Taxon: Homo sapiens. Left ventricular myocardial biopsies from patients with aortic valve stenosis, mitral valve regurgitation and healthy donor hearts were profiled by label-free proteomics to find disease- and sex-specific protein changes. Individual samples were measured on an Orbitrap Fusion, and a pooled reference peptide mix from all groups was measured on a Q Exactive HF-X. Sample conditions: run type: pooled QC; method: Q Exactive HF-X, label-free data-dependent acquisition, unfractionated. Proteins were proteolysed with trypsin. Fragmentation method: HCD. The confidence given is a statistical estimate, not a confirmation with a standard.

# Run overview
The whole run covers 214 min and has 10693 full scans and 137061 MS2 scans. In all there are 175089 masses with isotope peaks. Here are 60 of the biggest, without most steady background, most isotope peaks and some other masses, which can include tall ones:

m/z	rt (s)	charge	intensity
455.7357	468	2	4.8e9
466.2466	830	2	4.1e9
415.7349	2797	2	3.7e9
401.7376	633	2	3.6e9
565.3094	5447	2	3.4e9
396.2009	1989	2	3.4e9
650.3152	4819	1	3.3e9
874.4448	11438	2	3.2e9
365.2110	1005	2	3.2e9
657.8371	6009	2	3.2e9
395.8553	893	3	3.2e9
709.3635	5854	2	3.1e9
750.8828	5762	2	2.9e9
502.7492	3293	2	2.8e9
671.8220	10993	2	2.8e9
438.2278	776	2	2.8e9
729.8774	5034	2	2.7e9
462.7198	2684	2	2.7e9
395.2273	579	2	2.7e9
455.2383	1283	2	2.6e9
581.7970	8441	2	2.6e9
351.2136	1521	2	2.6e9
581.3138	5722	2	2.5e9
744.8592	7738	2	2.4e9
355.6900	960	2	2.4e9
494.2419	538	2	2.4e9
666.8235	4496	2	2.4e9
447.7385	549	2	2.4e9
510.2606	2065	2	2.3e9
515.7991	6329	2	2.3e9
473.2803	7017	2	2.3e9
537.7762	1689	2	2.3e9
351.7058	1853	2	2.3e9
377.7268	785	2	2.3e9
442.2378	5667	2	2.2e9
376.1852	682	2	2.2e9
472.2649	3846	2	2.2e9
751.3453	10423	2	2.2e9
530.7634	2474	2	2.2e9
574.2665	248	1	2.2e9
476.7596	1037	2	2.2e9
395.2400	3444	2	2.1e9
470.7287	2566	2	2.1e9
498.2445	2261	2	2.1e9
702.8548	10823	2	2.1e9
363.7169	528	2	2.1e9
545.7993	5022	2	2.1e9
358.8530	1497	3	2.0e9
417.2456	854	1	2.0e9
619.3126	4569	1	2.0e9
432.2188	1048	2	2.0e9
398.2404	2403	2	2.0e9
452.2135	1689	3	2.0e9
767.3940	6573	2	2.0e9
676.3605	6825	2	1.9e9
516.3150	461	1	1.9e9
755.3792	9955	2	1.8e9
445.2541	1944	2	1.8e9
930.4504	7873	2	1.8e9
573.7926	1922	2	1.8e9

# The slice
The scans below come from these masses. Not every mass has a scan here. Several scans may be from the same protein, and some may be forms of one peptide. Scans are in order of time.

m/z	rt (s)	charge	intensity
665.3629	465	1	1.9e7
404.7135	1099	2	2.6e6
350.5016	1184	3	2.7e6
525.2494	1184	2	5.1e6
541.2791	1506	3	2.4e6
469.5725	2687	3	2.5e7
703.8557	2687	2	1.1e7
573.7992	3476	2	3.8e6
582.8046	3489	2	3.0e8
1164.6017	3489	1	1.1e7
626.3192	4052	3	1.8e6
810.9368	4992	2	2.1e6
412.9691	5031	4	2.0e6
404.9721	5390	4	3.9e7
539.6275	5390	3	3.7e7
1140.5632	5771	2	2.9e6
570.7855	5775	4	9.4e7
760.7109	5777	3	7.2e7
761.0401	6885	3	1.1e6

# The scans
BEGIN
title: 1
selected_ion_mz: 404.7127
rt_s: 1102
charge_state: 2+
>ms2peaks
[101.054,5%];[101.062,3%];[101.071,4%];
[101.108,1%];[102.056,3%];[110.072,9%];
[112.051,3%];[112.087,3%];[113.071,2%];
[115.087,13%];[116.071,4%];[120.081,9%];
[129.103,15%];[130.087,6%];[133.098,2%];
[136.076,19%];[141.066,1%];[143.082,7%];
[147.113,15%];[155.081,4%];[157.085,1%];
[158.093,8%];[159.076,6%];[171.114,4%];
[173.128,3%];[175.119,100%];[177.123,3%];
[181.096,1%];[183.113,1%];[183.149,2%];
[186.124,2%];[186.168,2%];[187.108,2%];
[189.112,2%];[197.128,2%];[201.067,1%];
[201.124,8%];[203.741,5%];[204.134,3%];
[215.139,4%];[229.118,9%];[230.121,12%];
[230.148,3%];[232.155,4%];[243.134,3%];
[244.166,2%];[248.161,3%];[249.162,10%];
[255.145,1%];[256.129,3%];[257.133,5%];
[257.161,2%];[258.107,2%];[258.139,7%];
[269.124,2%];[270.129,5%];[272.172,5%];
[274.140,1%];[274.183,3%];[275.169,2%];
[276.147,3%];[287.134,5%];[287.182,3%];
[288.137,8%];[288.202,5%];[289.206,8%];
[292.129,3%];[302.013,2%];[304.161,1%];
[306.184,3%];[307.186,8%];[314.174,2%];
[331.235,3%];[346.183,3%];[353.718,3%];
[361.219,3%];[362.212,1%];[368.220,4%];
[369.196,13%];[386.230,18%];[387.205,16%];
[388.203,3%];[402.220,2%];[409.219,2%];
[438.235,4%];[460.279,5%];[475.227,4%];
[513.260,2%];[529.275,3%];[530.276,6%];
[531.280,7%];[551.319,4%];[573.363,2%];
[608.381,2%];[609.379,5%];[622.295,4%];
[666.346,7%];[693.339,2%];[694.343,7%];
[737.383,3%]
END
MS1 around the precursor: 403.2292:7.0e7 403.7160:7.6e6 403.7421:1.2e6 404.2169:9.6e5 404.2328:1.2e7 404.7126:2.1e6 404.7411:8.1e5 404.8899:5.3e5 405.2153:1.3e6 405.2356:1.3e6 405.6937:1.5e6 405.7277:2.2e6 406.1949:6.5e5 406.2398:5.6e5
Marked peaks: 147.113 y1 +K | 275.169 y2 +Q | 438.235 y3 +Y | 551.319 y4 +L | 666.346 y5 +D | 737.383 y6 +A | 369.196 y6^2 | 143.082 b2 +AA | 258.107 b3 +D | 129.103 y1-18 | 130.087 y1-17 | 257.161 y2-18 | 115.087 a2 | 101.071 Q immonium | 101.108 K immonium | 136.076 Y immonium
Putative peptide: AADLYQK
Confidence in the match: high, 95%
Runners-up: nothing close

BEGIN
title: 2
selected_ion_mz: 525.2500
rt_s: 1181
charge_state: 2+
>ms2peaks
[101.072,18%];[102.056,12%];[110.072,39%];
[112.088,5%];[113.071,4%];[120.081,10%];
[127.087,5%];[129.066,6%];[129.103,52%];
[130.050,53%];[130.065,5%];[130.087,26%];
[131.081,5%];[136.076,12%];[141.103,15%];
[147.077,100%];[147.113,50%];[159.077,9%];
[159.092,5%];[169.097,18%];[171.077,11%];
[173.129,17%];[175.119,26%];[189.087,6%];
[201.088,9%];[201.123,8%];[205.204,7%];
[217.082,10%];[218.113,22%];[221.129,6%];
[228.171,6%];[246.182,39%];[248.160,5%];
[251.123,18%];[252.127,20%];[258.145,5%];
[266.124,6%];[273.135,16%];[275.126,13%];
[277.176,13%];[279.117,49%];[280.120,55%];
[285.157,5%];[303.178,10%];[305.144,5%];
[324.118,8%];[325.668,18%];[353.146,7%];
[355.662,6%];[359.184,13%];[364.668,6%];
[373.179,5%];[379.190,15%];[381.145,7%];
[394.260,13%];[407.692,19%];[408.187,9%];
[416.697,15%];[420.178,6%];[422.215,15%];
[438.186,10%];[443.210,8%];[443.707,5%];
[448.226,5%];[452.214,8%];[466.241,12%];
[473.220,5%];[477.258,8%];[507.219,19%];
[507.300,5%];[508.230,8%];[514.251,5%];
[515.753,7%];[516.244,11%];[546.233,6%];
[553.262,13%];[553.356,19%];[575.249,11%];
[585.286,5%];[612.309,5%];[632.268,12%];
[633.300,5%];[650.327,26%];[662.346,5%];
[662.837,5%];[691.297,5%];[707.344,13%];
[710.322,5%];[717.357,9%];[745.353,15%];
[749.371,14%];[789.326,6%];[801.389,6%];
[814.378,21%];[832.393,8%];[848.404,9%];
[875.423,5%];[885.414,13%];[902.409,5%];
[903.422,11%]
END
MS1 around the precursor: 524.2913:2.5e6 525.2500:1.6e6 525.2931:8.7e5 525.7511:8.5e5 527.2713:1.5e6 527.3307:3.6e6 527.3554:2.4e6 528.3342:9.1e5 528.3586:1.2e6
Marked peaks: 147.077 y1 +Q | 218.113 y2 +A | 305.144 y3 +S | 612.309 y6 +HGL | 749.371 y7 +H | 438.186 b3 +NWH | 575.249 b4 +H | 632.268 b5 +G | 745.353 b6 +L | 373.179 b6^2 | 832.393 b7 +S | 416.697 b7^2 | 903.422 b8 +A | 452.214 b8^2 | 129.066 y1-18 | 130.050 y1-17 | 201.088 y2-17 | 420.178 b3-18 | 364.668 b6-17^2 | 814.378 b7-18 | 407.692 b7-18^2 | 408.187 b7-17^2 | 885.414 b8-18 | 443.210 b8-18^2 | 443.707 b8-17^2 | 273.135 a2 | 717.357 a6 | 875.423 a8 | 516.244 parent-18^2 | 258.145 int. GLS | 101.072 Q immonium | 110.072 H immonium | 159.092 W immonium
Putative peptide: NWHHGLSAQ
Confidence in the match: very high, 99%
Runners-up: nothing close

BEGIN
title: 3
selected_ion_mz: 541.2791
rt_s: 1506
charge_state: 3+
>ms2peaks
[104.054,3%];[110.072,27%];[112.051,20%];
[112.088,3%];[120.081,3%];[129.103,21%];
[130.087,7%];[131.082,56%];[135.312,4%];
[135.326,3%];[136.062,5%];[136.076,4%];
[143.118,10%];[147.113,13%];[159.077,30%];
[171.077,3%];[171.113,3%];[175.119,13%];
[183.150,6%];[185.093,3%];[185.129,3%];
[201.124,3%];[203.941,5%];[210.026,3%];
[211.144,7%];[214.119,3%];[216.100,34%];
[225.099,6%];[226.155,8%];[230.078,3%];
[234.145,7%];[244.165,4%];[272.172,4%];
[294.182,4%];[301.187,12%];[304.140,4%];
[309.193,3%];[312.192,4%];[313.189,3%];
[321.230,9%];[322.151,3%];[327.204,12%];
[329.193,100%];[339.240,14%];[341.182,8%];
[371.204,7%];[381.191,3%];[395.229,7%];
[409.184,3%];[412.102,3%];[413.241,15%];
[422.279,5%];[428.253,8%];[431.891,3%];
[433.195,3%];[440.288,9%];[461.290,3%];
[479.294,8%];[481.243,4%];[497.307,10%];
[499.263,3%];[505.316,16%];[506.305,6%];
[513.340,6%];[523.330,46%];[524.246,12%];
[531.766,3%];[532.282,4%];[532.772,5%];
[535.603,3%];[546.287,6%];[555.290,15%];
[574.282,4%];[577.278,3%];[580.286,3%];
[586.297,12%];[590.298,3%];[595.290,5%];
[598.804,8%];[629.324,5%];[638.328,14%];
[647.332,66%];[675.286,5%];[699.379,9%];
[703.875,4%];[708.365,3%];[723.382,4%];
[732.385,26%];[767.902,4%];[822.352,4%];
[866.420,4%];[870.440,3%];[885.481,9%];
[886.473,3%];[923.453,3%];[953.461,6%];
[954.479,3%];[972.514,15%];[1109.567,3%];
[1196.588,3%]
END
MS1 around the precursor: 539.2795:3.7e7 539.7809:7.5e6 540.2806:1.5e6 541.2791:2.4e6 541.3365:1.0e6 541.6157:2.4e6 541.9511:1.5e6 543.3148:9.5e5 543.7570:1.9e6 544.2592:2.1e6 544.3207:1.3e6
Marked peaks: 147.113 y1 +K | 234.145 y2 +S | 371.204 y3 +H | 499.263 y4 +Q | 586.297 y5 +S | 699.379 y6 +I | 885.481 y8 +SV | 972.514 y9 +S | 1109.567 y10 +H | 555.290 y10^2 | 598.804 y11^2 +S | 647.332 y12^2 +P | 703.875 y13^2 +L | 732.385 y14^2 +G | 767.902 y15^2 +A | 159.077 b2 +SA | 216.100 b3 +G | 923.453 b10 | 129.103 y1-18 | 130.087 y1-17 | 546.287 y10-18^2 | 590.298 y11-17^2 | 638.328 y12-18^2 | 723.382 y14-18^2 | 131.082 a2 | 535.603 parent-17^3 | 143.118 int. GL-28 | 171.113 int. GL | 183.150 int. LP-28 | 185.093 int. PS | 201.124 int. IS | 211.144 int. LP | 225.099 int. SH | 304.140 int. PSH-18 | 322.151 int. PSH | 409.184 int. PSHS | 428.253 int. VISQ | 110.072 H immonium
Putative peptide: SAGLPSHSSVISQHSK
Confidence in the match: high, 90%
Runners-up: nothing close

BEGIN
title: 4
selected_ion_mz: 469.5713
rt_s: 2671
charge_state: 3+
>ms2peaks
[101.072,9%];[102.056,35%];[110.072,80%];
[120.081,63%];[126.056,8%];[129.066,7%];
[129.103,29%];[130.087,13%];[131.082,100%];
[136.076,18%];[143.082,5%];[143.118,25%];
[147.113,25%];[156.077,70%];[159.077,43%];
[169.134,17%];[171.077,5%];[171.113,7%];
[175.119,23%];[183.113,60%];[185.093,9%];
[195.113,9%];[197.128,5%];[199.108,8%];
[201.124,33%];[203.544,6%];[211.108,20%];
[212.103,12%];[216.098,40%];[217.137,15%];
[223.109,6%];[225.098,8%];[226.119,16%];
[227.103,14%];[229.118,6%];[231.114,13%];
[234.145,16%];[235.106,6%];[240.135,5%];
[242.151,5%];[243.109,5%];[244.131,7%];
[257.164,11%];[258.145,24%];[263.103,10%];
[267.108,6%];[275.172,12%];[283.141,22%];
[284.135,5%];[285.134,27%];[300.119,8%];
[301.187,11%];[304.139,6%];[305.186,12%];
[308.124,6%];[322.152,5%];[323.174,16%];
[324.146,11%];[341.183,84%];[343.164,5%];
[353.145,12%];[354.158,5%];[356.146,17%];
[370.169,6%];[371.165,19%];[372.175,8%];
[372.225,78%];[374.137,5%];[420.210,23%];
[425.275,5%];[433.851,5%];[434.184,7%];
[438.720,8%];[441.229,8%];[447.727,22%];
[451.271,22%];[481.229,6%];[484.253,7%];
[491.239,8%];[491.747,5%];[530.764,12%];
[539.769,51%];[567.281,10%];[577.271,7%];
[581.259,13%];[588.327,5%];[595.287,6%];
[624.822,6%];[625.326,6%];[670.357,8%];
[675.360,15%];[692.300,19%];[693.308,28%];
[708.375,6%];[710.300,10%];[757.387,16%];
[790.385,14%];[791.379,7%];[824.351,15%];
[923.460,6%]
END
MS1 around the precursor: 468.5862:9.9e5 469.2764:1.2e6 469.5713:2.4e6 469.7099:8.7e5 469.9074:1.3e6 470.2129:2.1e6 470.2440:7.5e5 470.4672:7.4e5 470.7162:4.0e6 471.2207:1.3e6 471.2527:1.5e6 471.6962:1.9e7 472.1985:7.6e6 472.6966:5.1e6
Compared with scan 3, the neutral mass is about 215.12 Da lighter. Shared peaks include that scan's b2, b3 and b10. Moved by the same mass: that scan's y3 to 156.077 (y1 here), y4 to 284.135 (y2 here), y5 to 371.165 (y3 here), y6 to 484.253 (y4 here), y8 to 670.357 (y6 here).
Marked peaks: 156.077 y1 +H | 284.135 y2 +Q | 371.165 y3 +S | 484.253 y4 +I | 670.357 y6 +SV | 757.387 y7 +S | 447.727 y8^2 +H | 491.239 y9^2 +S | 539.769 y10^2 +P | 624.822 y12^2 +GL | 159.077 b2 +SA | 216.098 b3 +G | 923.460 b10 | 267.108 y2-17 | 438.720 y8-18^2 | 530.764 y10-18^2 | 131.082 a2 | 242.151 int. AGL | 304.139 int. PSH-18 | 322.152 int. PSH | 595.287 int. PSHSSV | 101.072 Q immonium | 110.072 H immonium | 625.326 y12^2 isotope
Putative peptide: SAGLPSHSSVISQH
Confidence in the match: very high, 99%
Runners-up: nothing close

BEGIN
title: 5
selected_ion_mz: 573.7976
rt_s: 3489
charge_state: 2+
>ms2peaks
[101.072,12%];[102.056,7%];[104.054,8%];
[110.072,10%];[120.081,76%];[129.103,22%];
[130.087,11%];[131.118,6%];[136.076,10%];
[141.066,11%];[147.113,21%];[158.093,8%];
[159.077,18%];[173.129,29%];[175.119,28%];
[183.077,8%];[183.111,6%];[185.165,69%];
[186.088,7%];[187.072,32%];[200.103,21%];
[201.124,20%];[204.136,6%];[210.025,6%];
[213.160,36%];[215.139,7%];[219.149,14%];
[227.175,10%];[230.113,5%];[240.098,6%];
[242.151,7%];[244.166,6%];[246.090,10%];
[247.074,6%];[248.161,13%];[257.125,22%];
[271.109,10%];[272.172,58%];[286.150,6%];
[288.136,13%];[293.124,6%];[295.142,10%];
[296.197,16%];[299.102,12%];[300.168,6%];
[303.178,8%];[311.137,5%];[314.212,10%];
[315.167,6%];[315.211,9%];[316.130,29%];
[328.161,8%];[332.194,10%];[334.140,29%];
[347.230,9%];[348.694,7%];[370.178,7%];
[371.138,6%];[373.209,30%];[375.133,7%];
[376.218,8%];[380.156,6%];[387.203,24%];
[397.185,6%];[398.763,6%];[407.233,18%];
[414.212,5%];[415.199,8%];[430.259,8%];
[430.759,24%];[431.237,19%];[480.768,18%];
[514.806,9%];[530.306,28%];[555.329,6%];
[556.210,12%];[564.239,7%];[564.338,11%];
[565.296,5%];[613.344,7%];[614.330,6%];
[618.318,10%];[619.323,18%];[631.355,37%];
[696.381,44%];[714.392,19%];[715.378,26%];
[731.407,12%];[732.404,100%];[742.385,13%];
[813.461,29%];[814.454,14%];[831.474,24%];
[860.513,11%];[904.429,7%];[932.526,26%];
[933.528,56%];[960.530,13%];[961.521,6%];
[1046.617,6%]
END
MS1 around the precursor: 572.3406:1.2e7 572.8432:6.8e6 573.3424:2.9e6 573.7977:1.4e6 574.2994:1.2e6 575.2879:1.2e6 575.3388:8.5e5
Marked peaks: 175.119 y1 +R | 303.178 y2 +Q | 431.237 y3 +Q | 530.306 y4 +V | 631.355 y5 +T | 714.392 y6 +T(-h2o) | 813.461 y7 +V | 407.233 y7^2 | 960.530 y8 +F | 480.768 y8^2 | 187.072 b2 +GE | 334.140 b3 +F | 158.093 y1-17 | 286.150 y2-17 | 414.212 y3-17 | 613.344 y5-18 | 614.330 y5-17 | 696.381 y6-18 | 348.694 y6-18^2 | 316.130 b3-18 | 415.199 b4-18 | 159.077 a2 | 101.072 Q immonium | 102.056 E immonium | 120.081 F immonium
Putative peptide: GEFVT(-h2o)TVQQR
Confidence in the match: very low, 25%
Runners-up: something unlisted - moderate, 75%

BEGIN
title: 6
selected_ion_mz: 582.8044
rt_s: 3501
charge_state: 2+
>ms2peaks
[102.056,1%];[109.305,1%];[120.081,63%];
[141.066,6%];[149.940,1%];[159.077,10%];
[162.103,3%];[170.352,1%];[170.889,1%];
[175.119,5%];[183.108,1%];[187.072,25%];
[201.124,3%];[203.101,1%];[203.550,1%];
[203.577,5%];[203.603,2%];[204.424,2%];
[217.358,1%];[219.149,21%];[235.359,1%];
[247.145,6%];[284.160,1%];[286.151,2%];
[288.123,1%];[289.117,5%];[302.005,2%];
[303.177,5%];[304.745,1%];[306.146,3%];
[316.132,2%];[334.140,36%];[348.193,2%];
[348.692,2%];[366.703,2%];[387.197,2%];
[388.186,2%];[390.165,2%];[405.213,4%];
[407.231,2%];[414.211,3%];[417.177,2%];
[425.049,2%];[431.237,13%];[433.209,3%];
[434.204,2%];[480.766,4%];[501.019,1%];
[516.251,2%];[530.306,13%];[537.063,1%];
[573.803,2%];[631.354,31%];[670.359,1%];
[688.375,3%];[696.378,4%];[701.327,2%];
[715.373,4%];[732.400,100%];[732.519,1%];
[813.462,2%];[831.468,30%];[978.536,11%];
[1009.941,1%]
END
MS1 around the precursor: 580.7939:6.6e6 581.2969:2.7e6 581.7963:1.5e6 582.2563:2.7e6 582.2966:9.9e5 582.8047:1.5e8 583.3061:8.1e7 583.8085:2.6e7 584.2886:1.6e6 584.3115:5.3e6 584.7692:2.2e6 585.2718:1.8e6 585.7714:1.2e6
Marked peaks: 175.119 y1 +R | 303.177 y2 +Q | 431.237 y3 +Q | 530.306 y4 +V | 631.354 y5 +T | 732.400 y6 +T | 366.703 y6^2 | 831.468 y7 +V | 978.536 y8 +F | 187.072 b2 +GE | 334.140 b3 +F | 433.209 b4 +V | 286.151 y2-17 | 414.211 y3-17 | 715.373 y6-17 | 813.462 y7-18 | 407.231 y7-18^2 | 480.766 y8-18^2 | 316.132 b3-18 | 516.251 b5-18 | 159.077 a2 | 306.146 a3 | 405.213 a4 | 573.803 parent-18^2 | 201.124 int. VT | 203.101 int. TT | 219.149 int. FV-28 | 247.145 int. FV | 348.193 int. FVT | 102.056 E immonium | 120.081 F immonium
Putative peptide: GEFVTTVQQR
Confidence in the match: very high, 99%
Runners-up: nothing close

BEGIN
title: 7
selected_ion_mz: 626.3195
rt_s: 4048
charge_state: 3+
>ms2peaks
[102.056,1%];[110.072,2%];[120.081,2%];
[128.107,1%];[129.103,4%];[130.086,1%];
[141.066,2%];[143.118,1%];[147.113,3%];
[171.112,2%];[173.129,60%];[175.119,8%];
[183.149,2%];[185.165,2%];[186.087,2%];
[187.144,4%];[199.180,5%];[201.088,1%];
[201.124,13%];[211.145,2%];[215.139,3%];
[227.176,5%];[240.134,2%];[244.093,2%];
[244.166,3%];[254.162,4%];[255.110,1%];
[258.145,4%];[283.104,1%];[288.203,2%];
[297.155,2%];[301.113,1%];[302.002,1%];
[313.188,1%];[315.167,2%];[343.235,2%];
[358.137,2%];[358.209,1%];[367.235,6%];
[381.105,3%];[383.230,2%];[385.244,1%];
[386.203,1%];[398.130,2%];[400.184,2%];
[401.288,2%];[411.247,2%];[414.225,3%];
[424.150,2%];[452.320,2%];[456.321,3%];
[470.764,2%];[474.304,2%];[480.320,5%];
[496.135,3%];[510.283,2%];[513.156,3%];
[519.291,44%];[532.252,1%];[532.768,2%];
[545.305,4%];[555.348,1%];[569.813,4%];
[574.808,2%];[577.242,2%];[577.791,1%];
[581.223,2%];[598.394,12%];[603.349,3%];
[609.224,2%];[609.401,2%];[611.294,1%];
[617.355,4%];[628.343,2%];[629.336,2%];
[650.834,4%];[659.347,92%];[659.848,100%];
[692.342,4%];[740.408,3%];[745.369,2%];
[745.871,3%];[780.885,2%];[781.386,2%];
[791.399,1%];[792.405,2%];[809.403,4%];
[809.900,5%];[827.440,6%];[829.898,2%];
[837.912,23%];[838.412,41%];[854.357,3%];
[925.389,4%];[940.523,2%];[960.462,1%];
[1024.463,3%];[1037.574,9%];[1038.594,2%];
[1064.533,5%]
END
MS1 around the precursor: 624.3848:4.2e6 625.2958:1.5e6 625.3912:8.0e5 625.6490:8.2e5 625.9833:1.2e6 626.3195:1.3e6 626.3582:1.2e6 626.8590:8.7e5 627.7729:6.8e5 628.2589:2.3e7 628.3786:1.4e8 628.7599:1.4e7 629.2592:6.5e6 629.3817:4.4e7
Marked peaks: no assignments
Putative peptide: no confident match

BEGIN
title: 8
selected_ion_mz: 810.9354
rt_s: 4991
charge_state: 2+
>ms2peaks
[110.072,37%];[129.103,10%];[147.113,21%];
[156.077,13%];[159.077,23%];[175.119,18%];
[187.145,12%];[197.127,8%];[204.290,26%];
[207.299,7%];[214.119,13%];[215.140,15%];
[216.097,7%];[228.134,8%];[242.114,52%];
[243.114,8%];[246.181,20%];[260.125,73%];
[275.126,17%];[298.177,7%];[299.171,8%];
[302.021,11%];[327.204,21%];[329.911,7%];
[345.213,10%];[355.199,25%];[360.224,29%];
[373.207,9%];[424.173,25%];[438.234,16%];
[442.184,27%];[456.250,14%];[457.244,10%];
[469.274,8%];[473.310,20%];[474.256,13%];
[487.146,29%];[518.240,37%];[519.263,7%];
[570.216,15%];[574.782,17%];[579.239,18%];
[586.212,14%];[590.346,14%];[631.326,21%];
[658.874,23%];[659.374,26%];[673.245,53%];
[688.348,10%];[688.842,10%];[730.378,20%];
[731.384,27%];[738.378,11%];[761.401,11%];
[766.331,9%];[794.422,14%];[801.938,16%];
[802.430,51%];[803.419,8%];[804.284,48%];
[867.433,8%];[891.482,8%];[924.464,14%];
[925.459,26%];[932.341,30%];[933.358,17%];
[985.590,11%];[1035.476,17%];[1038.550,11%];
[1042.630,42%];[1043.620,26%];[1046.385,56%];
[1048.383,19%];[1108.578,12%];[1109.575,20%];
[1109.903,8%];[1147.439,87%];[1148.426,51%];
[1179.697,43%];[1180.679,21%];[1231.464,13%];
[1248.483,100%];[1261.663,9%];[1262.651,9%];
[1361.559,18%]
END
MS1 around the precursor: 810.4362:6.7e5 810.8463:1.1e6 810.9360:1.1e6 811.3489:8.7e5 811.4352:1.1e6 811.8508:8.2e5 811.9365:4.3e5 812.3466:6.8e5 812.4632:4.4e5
Marked peaks: 147.113 y1 +K | 246.181 y2 +V | 360.224 y3 +N | 473.310 y4 +L | 985.590 y9 | 1042.630 y10 +G | 1179.697 y11 +H | 590.346 y11^2 | 658.874 y12^2 +H | 442.184 b3 +NW(kyn)H | 579.239 b4 +H | 1035.476 b9 | 518.240 b9^2 | 574.782 b10^2 +I | 1261.663 b11 +L | 631.326 b11^2 | 688.348 b12^2 +N | 129.103 y1-18 | 424.173 b3-18 | 801.938 parent-18^2 | 802.430 parent-17^2 | 327.204 int. LNV | 469.274 int. QILN | 110.072 H immonium | 659.374 y12^2 isotope
Putative peptide: NW(kyn)HHGLSAQILNVK
Confidence in the match: high, 90%
Runners-up: nothing close

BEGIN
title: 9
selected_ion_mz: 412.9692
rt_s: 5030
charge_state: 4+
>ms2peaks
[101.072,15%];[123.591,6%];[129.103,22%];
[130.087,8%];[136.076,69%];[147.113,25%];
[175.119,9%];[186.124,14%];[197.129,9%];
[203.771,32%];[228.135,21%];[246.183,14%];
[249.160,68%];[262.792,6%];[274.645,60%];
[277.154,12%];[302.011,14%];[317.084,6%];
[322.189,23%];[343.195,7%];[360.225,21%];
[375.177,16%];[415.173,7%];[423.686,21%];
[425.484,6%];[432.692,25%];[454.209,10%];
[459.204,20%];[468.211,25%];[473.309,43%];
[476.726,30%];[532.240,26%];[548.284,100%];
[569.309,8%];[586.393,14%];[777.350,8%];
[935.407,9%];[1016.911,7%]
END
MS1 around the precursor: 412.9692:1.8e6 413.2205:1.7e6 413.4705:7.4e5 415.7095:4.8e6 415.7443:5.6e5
Against scan 8, the neutral mass is about 27.99 Da heavier. Recurring here: that scan's y1, y2, y3 and y4. Shifted by that mass, divided by the ion's charge: scan 8's b9^2 to 532.240.
Marked peaks: 147.113 y1 +K | 246.183 y2 +V | 360.225 y3 +N | 473.309 y4 +L | 586.393 y5 +I | 777.350 b6 | 432.692 b7^2 +S | 935.407 b8 +A | 468.211 b8^2 | 532.240 b9^2 +Q | 129.103 y1-18 | 130.087 y1-17 | 343.195 y3-17 | 423.686 b7-18^2 | 459.204 b8-18^2 | 101.072 Q immonium
Putative peptide: NW(diox)HHGLSAQILNVK
Confidence in the match: moderate, 80%
Runners-up: something unlisted - very low, 20%

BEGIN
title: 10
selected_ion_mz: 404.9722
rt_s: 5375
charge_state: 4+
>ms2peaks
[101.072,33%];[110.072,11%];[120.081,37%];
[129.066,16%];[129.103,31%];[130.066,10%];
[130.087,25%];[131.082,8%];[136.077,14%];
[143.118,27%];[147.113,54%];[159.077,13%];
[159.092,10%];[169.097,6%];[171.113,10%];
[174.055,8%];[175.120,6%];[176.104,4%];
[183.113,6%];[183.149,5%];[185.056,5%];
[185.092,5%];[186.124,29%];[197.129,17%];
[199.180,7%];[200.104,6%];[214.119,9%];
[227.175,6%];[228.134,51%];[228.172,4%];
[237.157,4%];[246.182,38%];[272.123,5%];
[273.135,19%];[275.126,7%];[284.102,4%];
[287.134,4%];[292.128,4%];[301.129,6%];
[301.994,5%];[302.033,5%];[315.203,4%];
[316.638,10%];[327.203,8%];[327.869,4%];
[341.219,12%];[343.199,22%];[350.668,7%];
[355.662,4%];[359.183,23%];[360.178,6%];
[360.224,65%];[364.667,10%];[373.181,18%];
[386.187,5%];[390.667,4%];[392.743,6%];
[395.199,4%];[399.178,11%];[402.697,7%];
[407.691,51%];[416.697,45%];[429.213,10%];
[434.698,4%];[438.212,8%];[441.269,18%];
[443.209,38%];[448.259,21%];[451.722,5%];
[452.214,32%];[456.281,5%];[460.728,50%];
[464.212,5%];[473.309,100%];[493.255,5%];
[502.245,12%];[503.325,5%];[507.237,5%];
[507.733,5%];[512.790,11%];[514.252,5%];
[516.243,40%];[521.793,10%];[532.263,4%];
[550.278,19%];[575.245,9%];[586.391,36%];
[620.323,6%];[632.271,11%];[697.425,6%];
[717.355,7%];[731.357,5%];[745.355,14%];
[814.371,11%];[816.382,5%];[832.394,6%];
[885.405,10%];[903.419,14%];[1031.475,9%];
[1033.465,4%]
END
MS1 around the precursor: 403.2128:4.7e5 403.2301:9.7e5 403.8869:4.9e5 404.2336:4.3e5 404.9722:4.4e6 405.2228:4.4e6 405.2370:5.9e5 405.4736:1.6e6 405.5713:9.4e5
Against scan 8, this peptide measures about 4.00 Da lighter. Shared peaks include scan 8's y1, y2, y3 and y4. Shifted by that mass, divided by the ion's charge: that scan's b4 to 575.245, b9 to 1031.475, b9^2 to 516.243.
Marked peaks: 147.113 y1 +K | 246.182 y2 +V | 360.224 y3 +N | 473.309 y4 +L | 237.157 y4^2 | 586.391 y5 +I | 301.129 b2 +NW | 575.245 b4 +HH | 632.271 b5 +G | 316.638 b5^2 | 745.355 b6 +L | 373.181 b6^2 | 832.394 b7 +S | 416.697 b7^2 | 903.419 b8 +A | 452.214 b8^2 | 1031.475 b9 +Q | 516.243 b9^2 | 129.103 y1-18 | 130.087 y1-17 | 228.172 y2-18 | 343.199 y3-17 | 456.281 y4-17 | 697.425 y6-17 | 284.102 b2-17 | 364.667 b6-17^2 | 814.371 b7-18 | 407.691 b7-18^2 | 885.405 b8-18 | 443.209 b8-18^2 | 507.237 b9-18^2 | 507.733 b9-17^2 | 620.323 b11-18^2 | 273.135 a2 | 717.355 a6 | 131.082 int. SA-28 | 143.118 int. GL-28 | 159.077 int. SA | 171.113 int. GL | 186.124 int. NV-28 | 199.180 int. IL-28 | 200.104 int. AQ | 214.119 int. NV | 227.175 int. IL | 228.134 int. LN | 275.126 int. HH | 287.134 int. SAQ | 327.203 int. LNV | 341.219 int. ILN | 101.072 Q immonium | 110.072 H immonium | 159.092 W immonium
Putative peptide: NWHHGLSAQILNVK
Confidence in the match: very high, 99%
Runners-up: nothing close

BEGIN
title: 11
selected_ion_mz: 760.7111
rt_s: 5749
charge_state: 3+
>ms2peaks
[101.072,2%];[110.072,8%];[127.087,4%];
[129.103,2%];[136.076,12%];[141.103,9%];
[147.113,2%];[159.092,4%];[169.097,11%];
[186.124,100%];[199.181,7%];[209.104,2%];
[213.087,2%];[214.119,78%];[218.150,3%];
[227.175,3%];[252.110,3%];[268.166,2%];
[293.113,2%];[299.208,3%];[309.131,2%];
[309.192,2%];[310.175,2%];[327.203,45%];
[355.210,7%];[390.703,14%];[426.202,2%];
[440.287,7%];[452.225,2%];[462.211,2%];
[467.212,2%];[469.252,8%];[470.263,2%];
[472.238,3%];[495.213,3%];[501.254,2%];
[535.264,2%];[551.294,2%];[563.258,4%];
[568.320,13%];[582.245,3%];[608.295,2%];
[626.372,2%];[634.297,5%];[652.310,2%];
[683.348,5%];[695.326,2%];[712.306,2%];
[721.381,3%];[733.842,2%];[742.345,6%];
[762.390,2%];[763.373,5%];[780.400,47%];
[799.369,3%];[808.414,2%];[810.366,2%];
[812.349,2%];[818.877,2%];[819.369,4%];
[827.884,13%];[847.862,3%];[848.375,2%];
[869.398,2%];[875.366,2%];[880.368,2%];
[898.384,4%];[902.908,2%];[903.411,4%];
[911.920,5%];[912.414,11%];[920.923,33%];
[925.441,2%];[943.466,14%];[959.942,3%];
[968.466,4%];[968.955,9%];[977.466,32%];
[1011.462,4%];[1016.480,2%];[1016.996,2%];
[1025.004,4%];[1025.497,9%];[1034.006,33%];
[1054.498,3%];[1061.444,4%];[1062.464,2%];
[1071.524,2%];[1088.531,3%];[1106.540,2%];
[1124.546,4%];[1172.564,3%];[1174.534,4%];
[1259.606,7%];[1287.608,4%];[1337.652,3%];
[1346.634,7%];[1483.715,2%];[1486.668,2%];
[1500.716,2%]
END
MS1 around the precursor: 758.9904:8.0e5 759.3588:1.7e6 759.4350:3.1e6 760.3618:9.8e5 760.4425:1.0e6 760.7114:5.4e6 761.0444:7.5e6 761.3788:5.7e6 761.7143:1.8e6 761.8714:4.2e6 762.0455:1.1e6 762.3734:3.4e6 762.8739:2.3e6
Marked peaks: 147.113 y1 +K | 218.150 y2 +A | 355.210 y3 +H | 469.252 y4 +N | 568.320 y5 +V | 683.348 y6 +D | 780.400 y7 +P | 390.703 y7^2 | 943.466 y8 +Y | 472.238 y8^2 | 1071.524 y9 +Q | 1172.564 y10 +T | 1259.606 y11 +S | 1346.634 y12 +S | 742.345 y13^2 +H | 799.369 y14^2 +N | 827.884 y15^2 +G | 920.923 y16^2 +W | 977.466 y17^2 +I | 1034.006 y18^2 +I | 214.119 b2 +NV | 327.203 b3 +I | 440.287 b4 +I | 626.372 b5 +W | 1337.652 b12 | 1500.716 b13 +Y | 129.103 y1-18 | 452.225 y4-17 | 551.294 y5-17 | 762.390 y7-18 | 763.373 y7-17 | 1054.498 y9-17 | 733.842 y13-17^2 | 818.877 y15-18^2 | 819.369 y15-17^2 | 911.920 y16-18^2 | 912.414 y16-17^2 | 968.466 y17-18^2 | 968.955 y17-17^2 | 1025.004 y18-18^2 | 1025.497 y18-17^2 | 309.192 b3-18 | 310.175 b3-17 | 186.124 a2 | 299.208 a3 | 199.181 int. II-28 | 209.104 int. HA | 213.087 int. PD | 227.175 int. II | 252.110 int. NH | 309.131 int. GNH | 426.202 int. PDVN | 495.213 int. WGNH | 563.258 int. PDVNH | 634.297 int. PDVNHA | 101.072 Q immonium | 110.072 H immonium | 136.076 Y immonium | 159.092 W immonium
Putative peptide: NVIIWGNHSSTQYPDVNHAK
Confidence in the match: very high, 99%
Runners-up: nothing close

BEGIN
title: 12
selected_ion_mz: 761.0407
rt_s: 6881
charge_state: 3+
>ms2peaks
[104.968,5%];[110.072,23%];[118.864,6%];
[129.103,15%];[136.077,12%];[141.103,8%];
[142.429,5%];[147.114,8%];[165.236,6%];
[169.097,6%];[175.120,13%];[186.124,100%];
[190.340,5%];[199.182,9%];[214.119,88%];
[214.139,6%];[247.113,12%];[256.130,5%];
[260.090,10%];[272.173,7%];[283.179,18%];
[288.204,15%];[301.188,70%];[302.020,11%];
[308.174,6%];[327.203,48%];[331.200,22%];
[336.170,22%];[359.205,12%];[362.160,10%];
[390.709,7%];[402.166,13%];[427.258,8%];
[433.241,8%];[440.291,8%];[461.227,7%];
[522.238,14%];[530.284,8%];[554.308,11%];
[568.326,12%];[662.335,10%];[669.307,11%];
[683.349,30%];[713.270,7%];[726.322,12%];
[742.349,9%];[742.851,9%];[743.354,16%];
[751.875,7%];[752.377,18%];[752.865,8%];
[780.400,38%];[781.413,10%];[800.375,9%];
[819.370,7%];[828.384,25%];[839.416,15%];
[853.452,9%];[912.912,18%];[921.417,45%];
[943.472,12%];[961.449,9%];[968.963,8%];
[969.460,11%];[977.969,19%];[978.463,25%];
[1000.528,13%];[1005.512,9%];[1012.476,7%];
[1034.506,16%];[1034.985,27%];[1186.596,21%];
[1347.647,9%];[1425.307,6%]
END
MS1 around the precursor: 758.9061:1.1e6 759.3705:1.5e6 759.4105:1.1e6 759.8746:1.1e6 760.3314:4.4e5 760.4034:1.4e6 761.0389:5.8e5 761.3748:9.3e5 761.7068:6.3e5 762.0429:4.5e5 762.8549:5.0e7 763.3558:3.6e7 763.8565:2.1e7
Relative to scan 11, the neutral mass is about 0.99 Da heavier. Recurring here: scan 11's b3, b4, y1, y5, y6, y7, y7^2 and y8. Shifted by that mass, divided by the ion's charge: that scan's y12 to 1347.647, y13^2 to 742.851, y15^2 to 828.384, y16^2 to 921.417, y17^2 to 977.969.
Marked peaks: 147.114 y1 +K | 568.326 y5 | 683.349 y6 +D | 780.400 y7 +P | 390.709 y7^2 | 943.472 y8 +Y | 1347.647 y12 | 742.851 y13^2 +H | 828.384 y15^2 +GN | 921.417 y16^2 +W | 977.969 y17^2 +I | 1034.506 y18^2 +I | 214.119 b2 +NV | 327.203 b3 +I | 440.291 b4 +I | 129.103 y1-18 | 819.370 y15-18^2 | 912.912 y16-17^2 | 968.963 y17-18^2 | 969.460 y17-17^2 | 742.349 b13-18^2 | 186.124 a2 | 110.072 H immonium | 136.077 Y immonium | 743.354 y13^2 isotope | 978.463 y17^2 isotope
Putative peptide: NVIIWGNHSSTQ(deam)YPDVNHAK
Confidence in the match: moderate, 70%
Runners-up: NVIIWGN(deam)HSSTQYPDVNHAK - very low, 25%
These differ only in where the modification sits.

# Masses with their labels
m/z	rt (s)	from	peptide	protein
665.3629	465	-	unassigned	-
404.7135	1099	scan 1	AADLYQK	IQGAP1
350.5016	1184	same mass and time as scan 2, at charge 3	NWHHGLSAQ	LDB3
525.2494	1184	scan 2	NWHHGLSAQ	LDB3
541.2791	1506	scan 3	SAGLPSHSSVISQHSK	KGD4
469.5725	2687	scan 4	SAGLPSHSSVISQH	KGD4
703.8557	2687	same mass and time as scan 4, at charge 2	SAGLPSHSSVISQH	KGD4
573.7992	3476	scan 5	GEFVT(-h2o)TVQQR (only a guess)	MDH1, if the peptide is right
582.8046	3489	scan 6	GEFVTTVQQR	MDH1
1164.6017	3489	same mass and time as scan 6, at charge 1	GEFVTTVQQR	MDH1
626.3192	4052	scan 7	unassigned	-
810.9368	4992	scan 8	NW(kyn)HHGLSAQILNVK	LDB3
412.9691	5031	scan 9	NW(diox)HHGLSAQILNVK (uncertain)	LDB3, if the peptide is right
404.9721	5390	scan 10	NWHHGLSAQILNVK	LDB3
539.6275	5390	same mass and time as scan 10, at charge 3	NWHHGLSAQILNVK	LDB3
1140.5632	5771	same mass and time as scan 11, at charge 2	NVIIWGNHSSTQYPDVNHAK	MDH1
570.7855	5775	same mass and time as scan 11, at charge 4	NVIIWGNHSSTQYPDVNHAK	MDH1
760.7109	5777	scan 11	NVIIWGNHSSTQYPDVNHAK	MDH1
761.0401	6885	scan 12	NVIIWGNHSSTQ(deam)YPDVNHAK (site uncertain)	MDH1

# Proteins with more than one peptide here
- Scans 2, 8 and 10: 2 peptides of Isoform 4 of LIM domain-binding protein 3 (LDB3, O75112-4). These scans cover residues 384-397 of its 398 residues. Scan 9 may belong here too.
- Scans 3 and 4: 2 peptides of Alpha-ketoglutarate dehydrogenase component 4 (KGD4, P82909). These scans cover residues 42-57 of its 103 residues.
- Scans 6, 11 and 12: 2 peptides of Malate dehydrogenase, cytoplasmic (MDH1, P40925). These scans cover residues 180-199 and 221-230 of its 334 residues. Scan 5 may belong here too.